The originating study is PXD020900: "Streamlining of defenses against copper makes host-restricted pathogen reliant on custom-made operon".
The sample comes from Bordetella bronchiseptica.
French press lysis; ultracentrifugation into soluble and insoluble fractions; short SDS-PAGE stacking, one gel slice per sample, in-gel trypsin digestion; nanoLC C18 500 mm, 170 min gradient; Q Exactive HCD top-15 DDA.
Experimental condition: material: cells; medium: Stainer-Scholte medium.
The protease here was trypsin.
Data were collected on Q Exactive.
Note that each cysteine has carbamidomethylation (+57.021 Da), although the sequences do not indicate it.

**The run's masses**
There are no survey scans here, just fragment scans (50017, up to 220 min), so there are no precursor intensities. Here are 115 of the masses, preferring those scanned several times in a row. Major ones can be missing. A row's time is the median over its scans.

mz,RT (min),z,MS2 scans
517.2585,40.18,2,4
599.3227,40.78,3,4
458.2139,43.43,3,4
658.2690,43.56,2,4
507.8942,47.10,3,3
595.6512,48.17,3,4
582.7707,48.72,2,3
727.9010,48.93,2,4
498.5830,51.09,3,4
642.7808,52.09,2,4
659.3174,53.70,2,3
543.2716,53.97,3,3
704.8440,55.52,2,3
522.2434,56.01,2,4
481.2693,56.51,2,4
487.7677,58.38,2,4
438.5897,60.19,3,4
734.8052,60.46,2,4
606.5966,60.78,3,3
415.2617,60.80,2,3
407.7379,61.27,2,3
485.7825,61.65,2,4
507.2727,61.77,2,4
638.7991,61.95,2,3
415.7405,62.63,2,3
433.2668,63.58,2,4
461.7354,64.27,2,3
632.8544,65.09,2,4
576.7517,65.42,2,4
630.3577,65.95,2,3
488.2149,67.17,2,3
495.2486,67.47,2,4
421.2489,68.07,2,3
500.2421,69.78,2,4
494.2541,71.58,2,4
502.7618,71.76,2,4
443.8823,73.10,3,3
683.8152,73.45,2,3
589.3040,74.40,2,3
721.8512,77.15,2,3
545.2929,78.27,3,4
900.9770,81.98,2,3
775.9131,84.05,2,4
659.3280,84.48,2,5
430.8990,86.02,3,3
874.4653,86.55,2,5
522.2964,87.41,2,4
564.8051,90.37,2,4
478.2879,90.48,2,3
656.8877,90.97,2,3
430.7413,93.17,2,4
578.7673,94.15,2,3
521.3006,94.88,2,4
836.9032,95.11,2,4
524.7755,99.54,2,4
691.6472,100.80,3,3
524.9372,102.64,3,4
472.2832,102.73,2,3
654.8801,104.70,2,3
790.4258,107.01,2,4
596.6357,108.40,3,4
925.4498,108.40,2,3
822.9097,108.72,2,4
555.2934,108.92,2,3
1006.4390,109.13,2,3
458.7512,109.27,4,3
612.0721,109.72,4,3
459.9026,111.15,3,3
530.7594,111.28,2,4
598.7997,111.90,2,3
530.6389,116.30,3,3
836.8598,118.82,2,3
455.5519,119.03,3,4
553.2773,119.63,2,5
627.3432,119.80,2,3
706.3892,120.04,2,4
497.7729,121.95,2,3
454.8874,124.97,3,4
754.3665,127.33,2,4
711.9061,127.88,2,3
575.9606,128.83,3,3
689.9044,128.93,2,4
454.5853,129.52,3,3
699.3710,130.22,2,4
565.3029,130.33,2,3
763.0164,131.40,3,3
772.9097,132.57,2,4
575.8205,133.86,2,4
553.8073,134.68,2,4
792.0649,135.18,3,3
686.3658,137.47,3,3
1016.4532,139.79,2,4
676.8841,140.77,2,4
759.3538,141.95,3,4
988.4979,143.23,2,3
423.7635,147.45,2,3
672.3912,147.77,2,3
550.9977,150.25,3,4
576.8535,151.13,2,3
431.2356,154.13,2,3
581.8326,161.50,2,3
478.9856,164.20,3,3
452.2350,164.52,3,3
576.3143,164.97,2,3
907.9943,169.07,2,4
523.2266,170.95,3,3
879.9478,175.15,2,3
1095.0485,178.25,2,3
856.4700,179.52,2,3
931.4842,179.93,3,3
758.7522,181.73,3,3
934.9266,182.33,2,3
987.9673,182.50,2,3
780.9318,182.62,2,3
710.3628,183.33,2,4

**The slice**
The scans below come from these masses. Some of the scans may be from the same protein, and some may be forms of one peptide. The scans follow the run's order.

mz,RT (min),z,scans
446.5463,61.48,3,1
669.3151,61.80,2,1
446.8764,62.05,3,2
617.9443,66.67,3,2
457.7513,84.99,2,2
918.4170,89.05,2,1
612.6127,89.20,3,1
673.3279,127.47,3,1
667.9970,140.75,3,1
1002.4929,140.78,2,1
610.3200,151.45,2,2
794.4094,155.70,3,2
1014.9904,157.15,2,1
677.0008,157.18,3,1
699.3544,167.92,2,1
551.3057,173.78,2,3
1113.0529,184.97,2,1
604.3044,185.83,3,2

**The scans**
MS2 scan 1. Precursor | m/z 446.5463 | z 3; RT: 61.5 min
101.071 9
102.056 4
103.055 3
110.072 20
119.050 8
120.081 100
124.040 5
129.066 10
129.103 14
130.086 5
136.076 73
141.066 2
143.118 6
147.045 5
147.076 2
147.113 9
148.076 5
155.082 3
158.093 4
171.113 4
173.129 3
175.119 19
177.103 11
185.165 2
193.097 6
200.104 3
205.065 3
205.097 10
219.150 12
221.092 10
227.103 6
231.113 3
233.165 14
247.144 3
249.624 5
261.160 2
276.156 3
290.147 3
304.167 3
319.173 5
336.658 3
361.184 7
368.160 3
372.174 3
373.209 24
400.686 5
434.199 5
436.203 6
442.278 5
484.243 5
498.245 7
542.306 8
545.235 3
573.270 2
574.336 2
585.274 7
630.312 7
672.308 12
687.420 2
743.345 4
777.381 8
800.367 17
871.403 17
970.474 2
ID: YGFVAGASSHADR [0.99]
From: Threonine synthase (thrC, A0ABR4RD87)
Assignments:
ion	m/z
imm F	120.081
imm Y	136.076
imm H	110.072
y1	175.119
y8	800.367
y9	871.403
y6	672.308
int(FV-CO)	219.150
int(GF-CO)	177.103
int(AG)	129.066
int(GF)	205.097
b2	221.092
int(AG-CO)	101.071
y3	361.184
y4	498.245
y5	585.274
a2	193.097
int(VA-CO)	143.118
y9²⁺	436.203
y4²⁺	249.624
y8²⁺	400.686
y1-NH3	158.093
y7	743.345
int(VA)	171.113
y7²⁺	372.174
int(GFV)	304.167
b3	368.160
y6²⁺	336.658
int(FV)	247.144
int(AGA)	200.104
y2	290.147
y10	970.474

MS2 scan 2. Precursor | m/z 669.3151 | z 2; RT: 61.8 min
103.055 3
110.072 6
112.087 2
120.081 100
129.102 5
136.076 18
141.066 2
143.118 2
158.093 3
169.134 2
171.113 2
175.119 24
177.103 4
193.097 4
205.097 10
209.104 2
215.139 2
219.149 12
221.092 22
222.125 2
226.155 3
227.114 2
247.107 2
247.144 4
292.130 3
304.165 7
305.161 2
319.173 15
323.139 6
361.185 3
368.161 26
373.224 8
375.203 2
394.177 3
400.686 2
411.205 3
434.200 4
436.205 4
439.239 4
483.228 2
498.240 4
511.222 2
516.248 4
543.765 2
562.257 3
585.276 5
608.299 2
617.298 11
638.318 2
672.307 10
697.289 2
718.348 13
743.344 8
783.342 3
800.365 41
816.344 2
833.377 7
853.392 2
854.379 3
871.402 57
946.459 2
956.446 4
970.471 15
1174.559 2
Same neutral mass as scan 1, at another charge and at about the same time. The peaks in common include that scan's y5, y6, y7, y8, y8²⁺, y9, y9²⁺ and y10.
ID: YGFVAGASSHADR [0.99]
From: Threonine synthase (thrC, A0ABR4RD87)
Assignments:
ion	m/z
imm F	120.081
y9	871.402
y8	800.365
b3	368.161
y1	175.119
b2	221.092
imm Y	136.076
y10	970.471
int(FV-CO)	219.149
y6	672.307
int(GF)	205.097
y7	743.344
int(GFV)	304.165
imm H	110.072
y5	585.276
int(GF-CO)	177.103
y9²⁺	436.205
y4	498.240
a2	193.097
int(FV)	247.144
y3	361.185
y9-NH3	854.379
y1-NH3	158.093
y8-NH3	783.342
imm R-NH3	112.087
y9-H2O	853.392
int(VA)	171.113
int(GFVA)	375.203
y12	1174.559
y8²⁺	400.686
int(VA-CO)	143.118
int(HA)	209.104

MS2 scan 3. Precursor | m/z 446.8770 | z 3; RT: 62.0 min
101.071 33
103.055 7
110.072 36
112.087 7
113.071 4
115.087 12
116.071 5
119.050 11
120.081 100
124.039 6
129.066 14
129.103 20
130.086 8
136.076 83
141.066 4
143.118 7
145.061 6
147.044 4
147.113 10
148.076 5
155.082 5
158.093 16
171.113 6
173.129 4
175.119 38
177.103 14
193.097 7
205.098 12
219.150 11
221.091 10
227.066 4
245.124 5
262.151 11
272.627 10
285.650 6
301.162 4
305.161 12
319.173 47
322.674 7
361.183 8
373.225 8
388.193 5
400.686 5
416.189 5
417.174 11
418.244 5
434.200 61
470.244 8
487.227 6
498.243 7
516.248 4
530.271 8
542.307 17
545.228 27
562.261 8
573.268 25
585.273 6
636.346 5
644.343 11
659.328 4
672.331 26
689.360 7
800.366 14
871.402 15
ID: YGFVAGASSHADR at M+1 [0.90]
From: Threonine synthase (thrC, A0ABR4RD87)
Assignments:
ion	m/z
imm F	120.081
imm Y	136.076
y1	175.119
imm H	110.072
y1-NH3	158.093
y9	871.402
y8	800.366
b2	221.091
y3	361.183
a2	193.097
y4	498.243
imm R-NH3	112.087
y5	585.273
y8²⁺	400.686

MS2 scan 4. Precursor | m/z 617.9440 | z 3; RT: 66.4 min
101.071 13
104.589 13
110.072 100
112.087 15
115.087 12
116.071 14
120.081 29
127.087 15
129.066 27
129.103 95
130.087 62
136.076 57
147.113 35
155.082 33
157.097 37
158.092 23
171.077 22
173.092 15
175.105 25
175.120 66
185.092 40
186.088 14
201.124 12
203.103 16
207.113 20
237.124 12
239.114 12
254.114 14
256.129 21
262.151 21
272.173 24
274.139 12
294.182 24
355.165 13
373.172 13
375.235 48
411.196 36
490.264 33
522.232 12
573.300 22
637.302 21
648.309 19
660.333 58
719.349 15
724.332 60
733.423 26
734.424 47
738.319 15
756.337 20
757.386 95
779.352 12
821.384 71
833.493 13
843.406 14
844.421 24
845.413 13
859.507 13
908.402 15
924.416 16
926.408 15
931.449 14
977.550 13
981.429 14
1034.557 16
ID: GPEHTYATSSPSM[Oxidation]DISR [0.99]
From: Threonine synthase (thrC, A0ABR4RD87)
Assignments:
ion	m/z
imm H	110.072
y7-CH4SO	757.386
y7	821.384
y1	175.120
y6	724.332
y6-CH4SO	660.333
imm Y	136.076
y3	375.235
y7²⁺	411.196
b2	155.082
y4	490.264
y8-CH4SO	844.421
y1-NH3	158.092
y5-CH4SO	573.300
a3	256.129
y2	262.151
y5	637.302
b7	756.337
a2	127.087
b7-H2O	738.319
b9-H2O	926.408
imm R-NH3	112.087
y9-CH4SO	931.449
int(TSSP)	373.172
b5	522.232
y4-NH3²⁺	237.124

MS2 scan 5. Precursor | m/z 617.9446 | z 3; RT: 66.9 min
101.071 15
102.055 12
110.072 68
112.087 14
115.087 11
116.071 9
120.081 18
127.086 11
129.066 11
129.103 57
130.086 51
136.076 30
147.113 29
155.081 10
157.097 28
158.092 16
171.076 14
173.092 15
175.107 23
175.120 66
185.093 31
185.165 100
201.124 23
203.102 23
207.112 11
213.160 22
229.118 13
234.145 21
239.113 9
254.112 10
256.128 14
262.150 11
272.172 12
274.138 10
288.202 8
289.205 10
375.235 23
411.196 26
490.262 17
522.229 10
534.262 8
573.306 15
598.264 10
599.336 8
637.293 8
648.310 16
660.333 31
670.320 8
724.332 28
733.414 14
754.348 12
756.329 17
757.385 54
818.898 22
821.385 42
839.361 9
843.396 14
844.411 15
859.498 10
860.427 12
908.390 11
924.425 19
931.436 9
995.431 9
Same precursor as scan 4. Shared peaks include that scan's y1, y2, y3, y4, y5, y6, y7 and y7²⁺.
ID: GPEHTYATSSPSM[Oxidation]DISR [0.99]
From: Threonine synthase (thrC, A0ABR4RD87)
Assignments:
ion	m/z
imm H	110.072
y1	175.120
y7-CH4SO	757.385
y7	821.385
y6-CH4SO	660.333
imm Y	136.076
y6	724.332
y7²⁺	411.196
y3	375.235
y4	490.262
b7	756.329
y1-NH3	158.092
y8-CH4SO	844.411
a3	256.128
imm R-NH3	112.087
imm E	102.055
y2	262.150
a2	127.086
b2	155.081
b5	522.229
y9	995.431
b16²⁺	839.361
y5	637.293

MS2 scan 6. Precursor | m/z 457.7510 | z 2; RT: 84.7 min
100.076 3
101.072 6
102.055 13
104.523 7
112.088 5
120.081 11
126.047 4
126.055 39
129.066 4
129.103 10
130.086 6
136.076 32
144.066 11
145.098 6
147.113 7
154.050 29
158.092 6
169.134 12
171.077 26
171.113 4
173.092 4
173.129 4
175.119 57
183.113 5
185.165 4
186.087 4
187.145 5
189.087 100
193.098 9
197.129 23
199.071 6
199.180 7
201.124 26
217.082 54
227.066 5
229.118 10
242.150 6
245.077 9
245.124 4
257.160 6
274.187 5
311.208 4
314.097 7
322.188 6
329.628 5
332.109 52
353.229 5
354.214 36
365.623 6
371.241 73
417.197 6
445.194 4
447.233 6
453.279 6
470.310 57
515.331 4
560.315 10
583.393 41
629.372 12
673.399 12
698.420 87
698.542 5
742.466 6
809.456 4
ID: SEDIVPVR [0.99]
From: Threonine synthase (thrC, A0ABR4RD87)
Assignments:
ion	m/z
a2	189.087
y6	698.420
y3	371.241
y1	175.119
y4	470.310
b2	217.082
b3	332.109
y5	583.393
y3-NH3	354.214
int(DI-CO)	201.124
int(VP)	197.129
imm E	102.055
int(VP-CO)	169.134
int(DI)	229.118
int(ED)	245.077
b3-H2O	314.097
y1-NH3	158.092
b2-H2O	199.071
y4-NH3	453.279
a4	417.197
y2-NH3	257.160
int(ED-H2O)	227.066
y3-H2O	353.229
imm R-NH3	112.088
y2	274.187
y7-H2O	809.456
b4	445.194

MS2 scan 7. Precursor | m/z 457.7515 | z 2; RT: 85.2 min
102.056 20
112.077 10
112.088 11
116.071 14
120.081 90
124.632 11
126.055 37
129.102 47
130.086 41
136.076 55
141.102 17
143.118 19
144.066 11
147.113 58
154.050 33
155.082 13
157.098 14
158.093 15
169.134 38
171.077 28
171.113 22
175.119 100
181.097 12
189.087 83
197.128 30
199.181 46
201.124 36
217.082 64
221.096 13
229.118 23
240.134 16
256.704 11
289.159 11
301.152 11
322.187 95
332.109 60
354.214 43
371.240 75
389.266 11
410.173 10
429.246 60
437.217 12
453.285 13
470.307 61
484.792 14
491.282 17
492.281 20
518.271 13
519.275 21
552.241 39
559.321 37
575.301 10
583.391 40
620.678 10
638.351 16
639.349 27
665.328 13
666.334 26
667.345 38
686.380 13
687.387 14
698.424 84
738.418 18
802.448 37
Same precursor as scan 6. Shared peaks include scan 6's b2, b3, y1, y3, y4, y5 and y6.
ID: SEDIVPVR [0.99]
From: Threonine synthase (thrC, A0ABR4RD87)
Assignments:
ion	m/z
y1	175.119
y6	698.424
a2	189.087
y3	371.240
b2	217.082
y4	470.307
b3	332.109
y3-NH3	354.214
y5	583.391
imm E	102.056
y1-NH3	158.093
y4-NH3	453.285
imm R-NH3	112.088

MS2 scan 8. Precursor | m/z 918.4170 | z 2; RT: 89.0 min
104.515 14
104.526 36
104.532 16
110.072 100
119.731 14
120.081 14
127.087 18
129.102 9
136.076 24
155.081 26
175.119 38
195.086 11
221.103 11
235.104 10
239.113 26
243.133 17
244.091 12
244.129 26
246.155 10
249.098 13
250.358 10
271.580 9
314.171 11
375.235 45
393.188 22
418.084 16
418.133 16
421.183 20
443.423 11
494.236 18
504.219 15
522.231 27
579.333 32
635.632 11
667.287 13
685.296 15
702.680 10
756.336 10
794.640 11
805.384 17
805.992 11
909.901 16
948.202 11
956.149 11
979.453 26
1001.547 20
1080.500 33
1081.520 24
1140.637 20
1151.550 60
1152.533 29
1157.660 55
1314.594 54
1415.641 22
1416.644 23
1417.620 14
Relative to scan 4, the neutral mass is about 15.99 Da lighter. Recurring here: that scan's b2, b5, b7, y1 and y3. Shifted by that mass: scan 4's y7 to 805.384.
ID: GPEHTYATSSPSMDISR [0.99]
From: Threonine synthase (thrC, A0ABR4RD87)
Assignments:
ion	m/z
imm H	110.072
y11	1151.550
y12	1314.594
y3	375.235
y1	175.119
y10	1080.500
b5	522.231
int(HT)	239.113
b2	155.081
y9	979.453
imm Y	136.076
y13 isotope	1416.644
a4	393.188
y13	1415.641
b4	421.183
a5	494.236
a2	127.087
y7	805.384
precursor-NH3²⁺	909.901
b5-H2O	504.219
b6	685.296
b6-H2O	667.287
int(HT-H2O)	221.103
b7	756.336

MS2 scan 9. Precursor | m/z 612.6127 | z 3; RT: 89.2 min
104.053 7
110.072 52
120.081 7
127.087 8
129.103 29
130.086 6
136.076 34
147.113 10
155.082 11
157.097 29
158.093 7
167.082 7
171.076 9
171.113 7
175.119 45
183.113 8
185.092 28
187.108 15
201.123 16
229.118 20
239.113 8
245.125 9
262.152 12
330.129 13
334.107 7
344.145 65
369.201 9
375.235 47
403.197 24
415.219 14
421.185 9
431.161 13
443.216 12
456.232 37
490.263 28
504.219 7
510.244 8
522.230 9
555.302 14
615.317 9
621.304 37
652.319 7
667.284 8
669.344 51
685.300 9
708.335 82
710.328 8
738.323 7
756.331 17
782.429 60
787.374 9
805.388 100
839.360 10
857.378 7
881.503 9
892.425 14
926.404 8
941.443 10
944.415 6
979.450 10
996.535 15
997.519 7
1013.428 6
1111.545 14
The same neutral mass as scan 8, in a different charge state and at about the same time. The peaks in common include that scan's b4, b5, b6, b7, y1, y3, y7 and y9.
ID: GPEHTYATSSPSMDISR [0.99]
From: Threonine synthase (thrC, A0ABR4RD87)
Assignments:
ion	m/z
y7	805.388
y6	708.335
imm H	110.072
y3	375.235
y1	175.119
y5	621.304
imm Y	136.076
int(SP-CO)	157.097
y4	490.263
int(SP)	185.092
y7²⁺	403.197
b7	756.331
int(IS)	201.123
y8	892.425
int(PSMD)	431.161
y2	262.152
b2	155.082
y9	979.450
y7-H2O	787.374
y2-NH3	245.125
b5	522.230
b6	685.300
b4	421.185
int(HT)	239.113
int(IS-H2O)	183.113
b9-H2O	926.404
a2	127.087
b6-H2O	667.284
y1-NH3	158.093
b8	857.378
b7-H2O	738.323
imm M	104.053
int(SMD)	334.107
b5-H2O	504.219
int(SP-H2O)	167.082
b10-H2O	1013.428
b9	944.415
Likely co-fragmented peptide: IDDVLNVSGHR (2+, m/z 612.82): b2 229.118, b3 344.145, y3 369.201, b4 443.216, y4 456.232, y5 555.302, y6 669.344, y7 782.429, y10 1111.545

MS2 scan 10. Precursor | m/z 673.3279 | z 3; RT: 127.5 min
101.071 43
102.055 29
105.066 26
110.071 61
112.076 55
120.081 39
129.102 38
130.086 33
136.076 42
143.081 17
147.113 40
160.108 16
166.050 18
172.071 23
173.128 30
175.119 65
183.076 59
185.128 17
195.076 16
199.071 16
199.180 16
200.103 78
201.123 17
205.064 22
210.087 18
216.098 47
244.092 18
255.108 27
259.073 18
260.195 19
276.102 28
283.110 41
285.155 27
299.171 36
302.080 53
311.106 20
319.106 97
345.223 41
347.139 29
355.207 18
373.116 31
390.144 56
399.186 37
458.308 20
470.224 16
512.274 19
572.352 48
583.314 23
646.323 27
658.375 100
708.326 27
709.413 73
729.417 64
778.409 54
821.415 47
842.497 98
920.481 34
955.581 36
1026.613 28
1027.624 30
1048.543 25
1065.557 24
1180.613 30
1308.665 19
ID: AQM[Oxidation]YSLQDENIHNIAVR [0.99]
From: Threonine synthase (thrC, A0ABR4RD87)
Assignments:
ion	m/z
b2	200.103
y6	709.413
y1	175.119
imm H	110.071
b2-NH3	183.076
y5	572.352
imm Q	101.071
imm Y	136.076
y3	345.223
int(NIA)	299.171
y10	1180.613
imm E	102.055
b3	347.139
y11-NH3²⁺	646.323
y4	458.308
y11	1308.665
y6²⁺	355.207

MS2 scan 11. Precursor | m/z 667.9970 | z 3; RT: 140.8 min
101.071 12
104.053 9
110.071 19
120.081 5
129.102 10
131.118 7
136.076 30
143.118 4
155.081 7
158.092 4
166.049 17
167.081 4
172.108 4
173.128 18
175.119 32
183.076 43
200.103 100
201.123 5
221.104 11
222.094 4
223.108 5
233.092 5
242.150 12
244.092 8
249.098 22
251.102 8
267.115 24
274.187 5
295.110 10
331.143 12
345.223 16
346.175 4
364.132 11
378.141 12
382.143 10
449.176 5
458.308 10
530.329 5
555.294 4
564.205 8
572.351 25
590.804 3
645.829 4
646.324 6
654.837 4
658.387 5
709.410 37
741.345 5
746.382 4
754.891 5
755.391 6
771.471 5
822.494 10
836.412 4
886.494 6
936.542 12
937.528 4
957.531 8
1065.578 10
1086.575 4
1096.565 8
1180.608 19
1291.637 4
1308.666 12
Against scan 10, this peptide measures about 15.99 Da lighter. Shared peaks include that scan's b2, y1, y3, y4, y5, y6, y10 and y11. Moved by the same mass: that scan's b3 to 331.143.
ID: AQMYSLQDENIHNIAVR [0.99]
From: Threonine synthase (thrC, A0ABR4RD87)
Assignments:
ion	m/z
b2	200.103
b2-NH3	183.076
y6	709.410
y1	175.119
imm Y	136.076
y5	572.351
int(MY-CO)	267.115
imm H	110.071
y10	1180.608
int(SL-CO)	173.128
y3	345.223
y8	936.542
int(LQ)	242.150
imm Q	101.071
b3	331.143
y11	1308.666
int(MYS-H2O)	364.132
int(MYS)	382.143
y7	822.494
y9	1065.578
y4	458.308
int(MY)	295.110
imm M	104.053
int(YS)	251.102
int(QD)	244.092
y13²⁺ isotope	755.391
y11-NH3²⁺	646.324
int(SL)	201.123
y2	274.187
y13²⁺	754.891
int(YS-H2O)	233.092
int(YS-CO)	223.108
a2	172.108
y11-H2O²⁺	645.829
y13-NH3²⁺	746.382
y11²⁺	654.837
y11-NH3	1291.637
y1-NH3	158.092
y10²⁺	590.804

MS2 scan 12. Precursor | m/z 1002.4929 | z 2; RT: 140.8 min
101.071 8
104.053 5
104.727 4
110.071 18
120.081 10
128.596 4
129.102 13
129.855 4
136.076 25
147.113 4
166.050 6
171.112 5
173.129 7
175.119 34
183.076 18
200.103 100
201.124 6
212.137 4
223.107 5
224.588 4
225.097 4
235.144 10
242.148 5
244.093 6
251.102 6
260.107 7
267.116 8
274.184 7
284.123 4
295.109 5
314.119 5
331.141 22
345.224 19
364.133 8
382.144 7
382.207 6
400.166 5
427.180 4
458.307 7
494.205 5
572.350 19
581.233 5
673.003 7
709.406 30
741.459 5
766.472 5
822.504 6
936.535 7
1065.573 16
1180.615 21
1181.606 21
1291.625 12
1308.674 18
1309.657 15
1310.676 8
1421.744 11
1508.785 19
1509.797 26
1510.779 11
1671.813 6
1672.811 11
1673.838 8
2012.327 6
ID: AQMYSLQDENIHNIAVR at M+2 [0.99]
From: Threonine synthase (thrC, A0ABR4RD87)
Assignments:
ion	m/z
b2	200.103
y1	175.119
y6	709.406
y13 isotope	1509.797
imm Y	136.076
b3	331.141
y10	1180.615
y3	345.224
y13	1508.785
y5	572.350
y11	1308.674
imm H	110.071
b2-NH3	183.076
y9	1065.573
y11-NH3	1291.625
y12	1421.744
y14 isotope	1672.811
imm Q	101.071
int(MY-CO)	267.116
int(MYS-H2O)	364.133
y2	274.184
y4	458.307
y8	936.535
int(QM)	260.107
int(MYS)	382.144
int(SL-CO)	173.129
int(YS)	251.102
int(SL)	201.124
y14	1671.813
int(QD)	244.093
y7	822.504
b5	581.233
imm M	104.053
b4	494.205
int(MY)	295.109
int(LQ)	242.148
int(AV)	171.112
b3-NH3	314.119
int(YS-CO)	223.107

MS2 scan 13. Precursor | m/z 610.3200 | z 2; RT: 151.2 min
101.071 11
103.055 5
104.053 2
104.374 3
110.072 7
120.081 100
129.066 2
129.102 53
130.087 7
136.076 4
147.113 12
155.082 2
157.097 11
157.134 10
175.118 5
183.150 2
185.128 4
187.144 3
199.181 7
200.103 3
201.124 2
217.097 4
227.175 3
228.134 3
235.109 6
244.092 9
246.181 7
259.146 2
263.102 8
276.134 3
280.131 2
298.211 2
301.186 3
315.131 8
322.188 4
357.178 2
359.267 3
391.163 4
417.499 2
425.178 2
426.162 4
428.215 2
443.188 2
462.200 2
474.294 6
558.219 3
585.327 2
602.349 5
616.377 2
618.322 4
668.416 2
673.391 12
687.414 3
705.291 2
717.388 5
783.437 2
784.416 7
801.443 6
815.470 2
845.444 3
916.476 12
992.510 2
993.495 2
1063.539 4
ID: GVFDQAQDIVK [0.99]
From: Threonine synthase (thrC, A0ABR4RD87)
Assignments:
ion	m/z
imm F	120.081
a2	129.102
y1	147.113
y8	916.476
y6	673.391
b2	157.097
imm Q	101.071
int(DQ)	244.092
int(DQA)	315.131
int(FD)	263.102
y2	246.181
y1-NH3	130.087
y7-NH3	784.416
int(FD-CO)	235.109
y4	474.294
y7	801.443
y5	602.349
y9	1063.539
int(FDQ)	391.163
y3	359.267
int(QA)	200.103
int(QDI)	357.178
int(AQDI)	428.215
y5-NH3	585.327
y7-H2O	783.437
int(DQAQ)	443.188
int(FDQA)	462.200

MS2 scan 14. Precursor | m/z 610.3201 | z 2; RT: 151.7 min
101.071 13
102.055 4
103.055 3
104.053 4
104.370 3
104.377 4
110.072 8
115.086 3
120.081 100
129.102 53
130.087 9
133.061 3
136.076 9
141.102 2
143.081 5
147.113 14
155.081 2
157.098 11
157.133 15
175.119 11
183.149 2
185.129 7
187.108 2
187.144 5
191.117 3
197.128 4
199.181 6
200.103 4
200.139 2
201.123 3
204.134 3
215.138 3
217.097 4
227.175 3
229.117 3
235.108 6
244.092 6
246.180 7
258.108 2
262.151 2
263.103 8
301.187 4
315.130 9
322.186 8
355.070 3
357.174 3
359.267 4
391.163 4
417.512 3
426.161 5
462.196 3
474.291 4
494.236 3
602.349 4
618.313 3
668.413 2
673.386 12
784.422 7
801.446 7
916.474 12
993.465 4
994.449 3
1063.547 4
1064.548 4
The same precursor as scan 13. The peaks in common include scan 13's y2, y3, y4, y5, y6, y7, y8 and y9.
ID: GVFDQAQDIVK [0.99]
From: Threonine synthase (thrC, A0ABR4RD87)
Assignments:
ion	m/z
imm F	120.081
a2	129.102
y1	147.113
imm Q	101.071
y6	673.386
y8	916.474
b2	157.098
int(DQA)	315.130
y1-NH3	130.087
int(FD)	263.103
y7	801.446
y7-NH3	784.422
y2	246.180
int(DQ)	244.092
int(FD-CO)	235.108
y9 isotope	1064.548
y9	1063.547
int(QA)	200.103
y5	602.349
y3	359.267
y4	474.291
int(FDQ)	391.163
int(DI-CO)	201.123
int(DI)	229.117
int(FDQA)	462.196

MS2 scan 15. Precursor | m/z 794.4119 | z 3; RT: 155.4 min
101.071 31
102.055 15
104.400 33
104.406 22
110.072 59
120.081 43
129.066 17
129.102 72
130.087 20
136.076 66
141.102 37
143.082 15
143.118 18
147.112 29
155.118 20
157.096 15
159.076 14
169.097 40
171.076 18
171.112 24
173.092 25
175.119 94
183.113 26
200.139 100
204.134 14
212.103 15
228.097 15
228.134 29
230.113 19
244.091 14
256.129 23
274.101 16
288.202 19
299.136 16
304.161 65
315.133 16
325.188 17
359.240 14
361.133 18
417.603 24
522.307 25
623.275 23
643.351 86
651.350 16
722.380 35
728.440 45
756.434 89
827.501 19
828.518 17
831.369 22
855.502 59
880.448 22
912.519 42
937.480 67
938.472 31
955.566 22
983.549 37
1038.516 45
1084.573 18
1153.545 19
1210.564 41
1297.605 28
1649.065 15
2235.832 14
ID: RGTTLNIVGATSGDTGSAAEYALR [0.90]
From: Threonine synthase (thrC, A0ABR4RD87)
Assignments:
ion	m/z
y1	175.119
b7	756.434
b6	643.351
y9	937.480
imm Y	136.076
b8	855.502
a7	728.440
y10	1038.516
b9	912.519
y12	1210.564
b10	983.549
y6	722.380
int(VGA)	228.134
y13	1297.605
y4	522.307
y8	880.448
a10	955.566
int(GAT)	230.113
y2	288.202
y11	1153.545
int(TSGD)	361.133
y5	651.350
int(GDT)	274.101
int(GAT-H2O)	212.103
imm E	102.055
y3	359.240

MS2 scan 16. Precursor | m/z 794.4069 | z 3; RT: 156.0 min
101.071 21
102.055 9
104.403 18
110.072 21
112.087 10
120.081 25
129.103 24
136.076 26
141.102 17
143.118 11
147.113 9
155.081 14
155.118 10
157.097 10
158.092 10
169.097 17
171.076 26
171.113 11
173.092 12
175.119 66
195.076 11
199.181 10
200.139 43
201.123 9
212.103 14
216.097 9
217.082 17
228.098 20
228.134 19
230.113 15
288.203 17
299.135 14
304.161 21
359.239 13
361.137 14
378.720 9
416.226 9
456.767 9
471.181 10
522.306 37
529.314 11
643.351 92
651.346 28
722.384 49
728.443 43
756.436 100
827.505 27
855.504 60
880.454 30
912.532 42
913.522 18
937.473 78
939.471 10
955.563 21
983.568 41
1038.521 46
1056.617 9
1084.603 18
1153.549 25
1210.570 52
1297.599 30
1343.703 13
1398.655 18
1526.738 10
Same precursor as scan 15. Recurring here: scan 15's y5, y6, y8, y9, y10, y11, y12 and y13.
ID: RGTTLNIVGATSGDTGSAAEYALR [0.99]
From: Threonine synthase (thrC, A0ABR4RD87)
Assignments:
ion	m/z
b7	756.436
b6	643.351
y9	937.473
y1	175.119
b8	855.504
y12	1210.570
y6	722.384
y10	1038.521
a7	728.443
int(LN-CO)	200.139
b9	912.532
b10	983.568
y4	522.306
y8	880.454
y13	1297.599
y5	651.346
a8	827.505
imm Y	136.076
y11	1153.549
int(VG-CO)	129.103
a10	955.563
int(LN)	228.134
b11	1084.603
y14	1398.655
y2	288.203
int(DT)	217.082
int(GAT)	230.113
int(TSGD)	361.137
int(GAT-H2O)	212.103
int(AT-H2O)	155.081
y3	359.239
b14	1343.703
int(AT)	173.092
b5	529.314
imm R-NH3	112.087
int(VG)	157.097
b3²⁺	158.092
b9²⁺	456.767
int(GSA)	216.097
imm E	102.055
a11	1056.617
b7²⁺	378.720
b4	416.226

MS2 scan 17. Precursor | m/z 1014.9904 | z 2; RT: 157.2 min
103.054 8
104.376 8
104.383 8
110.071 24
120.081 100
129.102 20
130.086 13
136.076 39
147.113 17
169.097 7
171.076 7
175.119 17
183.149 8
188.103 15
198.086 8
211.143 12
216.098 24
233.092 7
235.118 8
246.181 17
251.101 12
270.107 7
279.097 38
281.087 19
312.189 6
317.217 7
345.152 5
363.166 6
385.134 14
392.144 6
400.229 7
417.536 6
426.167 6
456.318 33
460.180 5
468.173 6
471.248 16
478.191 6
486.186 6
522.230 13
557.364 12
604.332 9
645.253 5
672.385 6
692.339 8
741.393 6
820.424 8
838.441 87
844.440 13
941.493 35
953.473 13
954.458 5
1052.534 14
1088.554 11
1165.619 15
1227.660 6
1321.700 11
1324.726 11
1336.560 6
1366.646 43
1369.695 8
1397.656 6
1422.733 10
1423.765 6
ID: NTFDETGVLVDPHTADGIK [0.90]
From: Threonine synthase (thrC, A0ABR4RD87)
Assignments:
ion	m/z
imm F	120.081
y8	838.441
imm H	110.071
b2	216.098
y1-H2O	129.102
y1	147.113
a2	188.103
y11	1165.619
y10	1052.534
y1-NH3	130.086
int(PHTAD)	522.230
y9	953.473
y13	1321.700
y14	1422.733
y6	604.332
y8-H2O	820.424
b2-H2O	198.086
int(PH)	235.118
y3	317.217
b3	363.166
b4	478.191
y7	741.393
int(FDE)	392.144
b3-H2O	345.152
b4-H2O	460.180

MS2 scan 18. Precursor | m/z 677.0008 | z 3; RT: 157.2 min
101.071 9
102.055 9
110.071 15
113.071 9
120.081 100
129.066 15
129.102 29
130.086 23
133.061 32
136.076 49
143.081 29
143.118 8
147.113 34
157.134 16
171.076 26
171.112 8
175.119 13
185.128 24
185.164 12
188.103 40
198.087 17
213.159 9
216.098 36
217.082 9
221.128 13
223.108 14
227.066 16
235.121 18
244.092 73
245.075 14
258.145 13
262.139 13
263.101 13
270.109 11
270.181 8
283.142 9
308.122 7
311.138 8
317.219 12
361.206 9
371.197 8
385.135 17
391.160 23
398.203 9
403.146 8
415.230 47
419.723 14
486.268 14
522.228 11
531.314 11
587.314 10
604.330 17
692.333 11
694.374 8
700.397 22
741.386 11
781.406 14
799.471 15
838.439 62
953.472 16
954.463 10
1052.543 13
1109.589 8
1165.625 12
Same neutral mass as scan 17, in a different charge state and at about the same time. The peaks in common include that scan's y1, y3, y6, y7, y8, y9, y10 and y11.
ID: NTFDETGVLVDPHTADGIK [0.99]
From: Threonine synthase (thrC, A0ABR4RD87)
Assignments:
ion	m/z
imm F	120.081
y8	838.439
a2	188.103
b2	216.098
y1	147.113
y1-H2O	129.102
y1-NH3	130.086
y6	604.330
b2-H2O	198.087
y9	953.472
imm H	110.071
y8²⁺	419.723
y10	1052.543
int(TGV)	258.145
y11	1165.625
y3	317.219
int(PHTAD)	522.228
y7	741.386
imm E	102.055
int(GVL)	270.181
y7²⁺	371.197
int(DETG)	403.146
Likely co-fragmented peptide: DQFYVLTAPNGK (2+, m/z 676.84): b2 244.092, b3 391.160, y4 415.230, y5 486.268, y6 587.314, y7 700.397, y8 799.471

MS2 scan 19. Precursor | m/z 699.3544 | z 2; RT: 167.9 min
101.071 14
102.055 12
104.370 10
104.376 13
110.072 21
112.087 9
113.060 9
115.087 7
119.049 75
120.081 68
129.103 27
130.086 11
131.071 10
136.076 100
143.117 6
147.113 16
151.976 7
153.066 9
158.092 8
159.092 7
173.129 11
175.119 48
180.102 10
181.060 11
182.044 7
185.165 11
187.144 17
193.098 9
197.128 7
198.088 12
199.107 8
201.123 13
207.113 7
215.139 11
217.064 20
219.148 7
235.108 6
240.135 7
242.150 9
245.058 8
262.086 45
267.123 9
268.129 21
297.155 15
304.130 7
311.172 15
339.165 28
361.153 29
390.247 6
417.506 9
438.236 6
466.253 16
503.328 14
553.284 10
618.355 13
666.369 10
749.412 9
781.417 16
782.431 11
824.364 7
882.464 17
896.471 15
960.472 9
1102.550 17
ID: [Gln->pyro-Glu]-QGVAVFM[Oxidation]LSPHGR [0.99]
From: Threonine synthase (thrC, A0ABR4RD87)
Assignments:
ion	m/z
imm F	120.081
y1	175.119
b4	339.165
imm H	110.072
b3	268.129
y4	466.253
a4	311.172
y8-CH4SO	896.471
imm Q	101.071
y5	553.284
y6	666.369
y8	960.472
imm R-NH3	112.087
y1-NH3	158.092
a3	240.135
b5	438.236

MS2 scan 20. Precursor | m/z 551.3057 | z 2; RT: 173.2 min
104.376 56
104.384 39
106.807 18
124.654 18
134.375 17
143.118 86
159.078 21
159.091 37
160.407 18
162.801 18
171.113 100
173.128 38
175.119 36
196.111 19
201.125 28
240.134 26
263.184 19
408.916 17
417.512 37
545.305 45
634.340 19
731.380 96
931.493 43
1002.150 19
ID: VASLWADLAR [0.90]
From: Threonine synthase (thrC, A0ABR4RD87)
Assignments:
ion	m/z
b2	171.113
y6	731.380
a2	143.118
y5	545.305
y8	931.493
int(SL-CO)	173.128
imm W	159.091
y1	175.119
int(SL)	201.125
b3-H2O	240.134
int(AS)	159.078

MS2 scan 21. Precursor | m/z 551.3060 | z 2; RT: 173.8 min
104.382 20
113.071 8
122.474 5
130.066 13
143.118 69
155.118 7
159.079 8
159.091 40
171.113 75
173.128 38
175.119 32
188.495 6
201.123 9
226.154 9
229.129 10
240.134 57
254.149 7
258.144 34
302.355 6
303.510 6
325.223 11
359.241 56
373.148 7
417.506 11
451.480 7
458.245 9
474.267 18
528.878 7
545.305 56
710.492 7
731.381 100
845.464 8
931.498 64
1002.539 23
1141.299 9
Same precursor as scan 20. Shared peaks include that scan's b2, y1, y5, y6 and y8.
ID: VASLWADLAR [0.99]
From: Threonine synthase (thrC, A0ABR4RD87)
Assignments:
ion	m/z
y6	731.381
b2	171.113
a2	143.118
y8	931.498
b3-H2O	240.134
y3	359.241
y5	545.305
imm W	159.091
int(SL-CO)	173.128
b3	258.144
y1	175.119
y9	1002.539
y4	474.267
y2-NH3	229.129
int(SL)	201.123
int(WAD)	373.148

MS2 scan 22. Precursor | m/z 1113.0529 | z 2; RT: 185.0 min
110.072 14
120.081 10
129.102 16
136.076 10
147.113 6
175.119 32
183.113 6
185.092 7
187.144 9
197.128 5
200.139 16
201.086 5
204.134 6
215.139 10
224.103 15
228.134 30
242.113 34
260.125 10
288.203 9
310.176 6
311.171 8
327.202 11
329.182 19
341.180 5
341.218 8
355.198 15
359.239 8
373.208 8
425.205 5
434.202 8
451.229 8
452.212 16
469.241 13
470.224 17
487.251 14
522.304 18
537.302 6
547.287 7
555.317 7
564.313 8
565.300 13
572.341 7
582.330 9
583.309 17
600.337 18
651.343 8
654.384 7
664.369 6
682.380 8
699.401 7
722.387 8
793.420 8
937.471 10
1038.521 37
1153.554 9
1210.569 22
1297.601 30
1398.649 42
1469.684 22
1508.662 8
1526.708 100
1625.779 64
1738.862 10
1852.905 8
Against scan 16, the neutral mass is about 156.11 Da lighter. Recurring here: scan 16's y5, y6, y9, y10, y11, y12, y13 and y14. Moved by the same mass: scan 16's b4 to 260.125 (b3 here), b5 to 373.208 (b4 here), b6 to 487.251 (b5 here), b7 to 600.337 (b6 here), b8 to 699.401 (b7 here).
ID: GTTLNIVGATSGDTGSAAEYALR [0.99]
From: Threonine synthase (thrC, A0ABR4RD87)
Assignments:
ion	m/z
y16	1526.708
y17	1625.779
y14	1398.649
y10	1038.521
b3-H2O	242.113
y1	175.119
int(LN)	228.134
y13	1297.601
y15	1469.684
y12	1210.569
int(TLN)	329.182
y4	522.304
b6	600.337
b5-NH3	470.224
b6-NH3	583.309
int(LN-CO)	200.139
b4-H2O	355.198
b5	487.251
b5-H2O	469.241
int(NIV)	327.202
b3	260.125
imm Y	136.076
int(TL)	215.139
y9	937.471
y18	1738.862
y2	288.203
b6-H2O	582.330
int(TL-CO)	187.144
y11	1153.554
b4	373.208
y7	793.420
y3	359.239
y19	1852.905
int(LNI)	341.218
int(TLN-H2O)	311.171
y6	722.387
y5	651.343
b7-NH3	682.380
a6	572.341
b7	699.401
int(AE)	201.086
int(TL-H2O)	197.128

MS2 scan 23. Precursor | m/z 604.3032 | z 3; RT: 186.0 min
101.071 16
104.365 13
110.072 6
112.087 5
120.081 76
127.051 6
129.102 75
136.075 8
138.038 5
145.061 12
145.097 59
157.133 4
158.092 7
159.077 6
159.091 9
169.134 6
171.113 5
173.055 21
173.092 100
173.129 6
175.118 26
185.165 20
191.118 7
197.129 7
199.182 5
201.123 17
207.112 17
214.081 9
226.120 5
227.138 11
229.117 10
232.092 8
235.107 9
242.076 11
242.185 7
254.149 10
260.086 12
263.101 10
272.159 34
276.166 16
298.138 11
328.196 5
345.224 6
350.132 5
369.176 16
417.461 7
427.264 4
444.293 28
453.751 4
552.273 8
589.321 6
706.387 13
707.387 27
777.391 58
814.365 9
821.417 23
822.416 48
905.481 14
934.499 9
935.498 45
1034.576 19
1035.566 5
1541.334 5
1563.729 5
ID: DGSFDLSALKPQFETR [0.90]
From: Threonine synthase (thrC, A0ABR4RD87)
Assignments:
ion	m/z
imm F	120.081
y6	777.391
int(LSA)	272.159
y1	175.118
b2	173.055
y2	276.166
imm Q	101.071
y7	905.481
b3	260.086
a2	145.061
b3-H2O	242.076
int(LSA-H2O)	254.149
y4	552.273
a3	232.092
y1-NH3	158.092
int(SFD)	350.132
imm R-NH3	112.087

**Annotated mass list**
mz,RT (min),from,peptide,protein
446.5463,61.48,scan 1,YGFVAGASSHADR,thrC
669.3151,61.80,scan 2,YGFVAGASSHADR,thrC
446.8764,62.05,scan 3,YGFVAGASSHADR at M+1,thrC
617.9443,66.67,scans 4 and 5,GPEHTYATSSPSM[Oxidation]DISR,thrC
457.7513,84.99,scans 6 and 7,SEDIVPVR,thrC
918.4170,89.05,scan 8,GPEHTYATSSPSMDISR,thrC
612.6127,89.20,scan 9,GPEHTYATSSPSMDISR,thrC
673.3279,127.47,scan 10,AQM[Oxidation]YSLQDENIHNIAVR,thrC
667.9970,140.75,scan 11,AQMYSLQDENIHNIAVR,thrC
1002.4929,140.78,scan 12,AQMYSLQDENIHNIAVR at M+2,thrC
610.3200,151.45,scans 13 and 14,GVFDQAQDIVK,thrC
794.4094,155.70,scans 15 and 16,RGTTLNIVGATSGDTGSAAEYALR,thrC
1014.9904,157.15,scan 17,NTFDETGVLVDPHTADGIK,thrC
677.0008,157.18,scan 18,NTFDETGVLVDPHTADGIK,thrC
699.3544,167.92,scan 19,[Gln->pyro-Glu]-QGVAVFM[Oxidation]LSPHGR,thrC
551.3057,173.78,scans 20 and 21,VASLWADLAR,thrC
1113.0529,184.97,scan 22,GTTLNIVGATSGDTGSAAEYALR,thrC
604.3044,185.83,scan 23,DGSFDLSALKPQFETR,thrC

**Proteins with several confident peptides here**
- Scans 1, 2, 3, 4, 5, 6, 7, 8, 9, 10, 11, 12, 13, 14, 15, 16, 17, 18, 19, 20, 21, 22 and 23: 11 peptides of Threonine synthase (thrC, A0ABR4RD87). These scans cover residues 86-93, 131-154, 157-169, 176-203, 300-316, 335-373 and 379-397 of its 468 residues.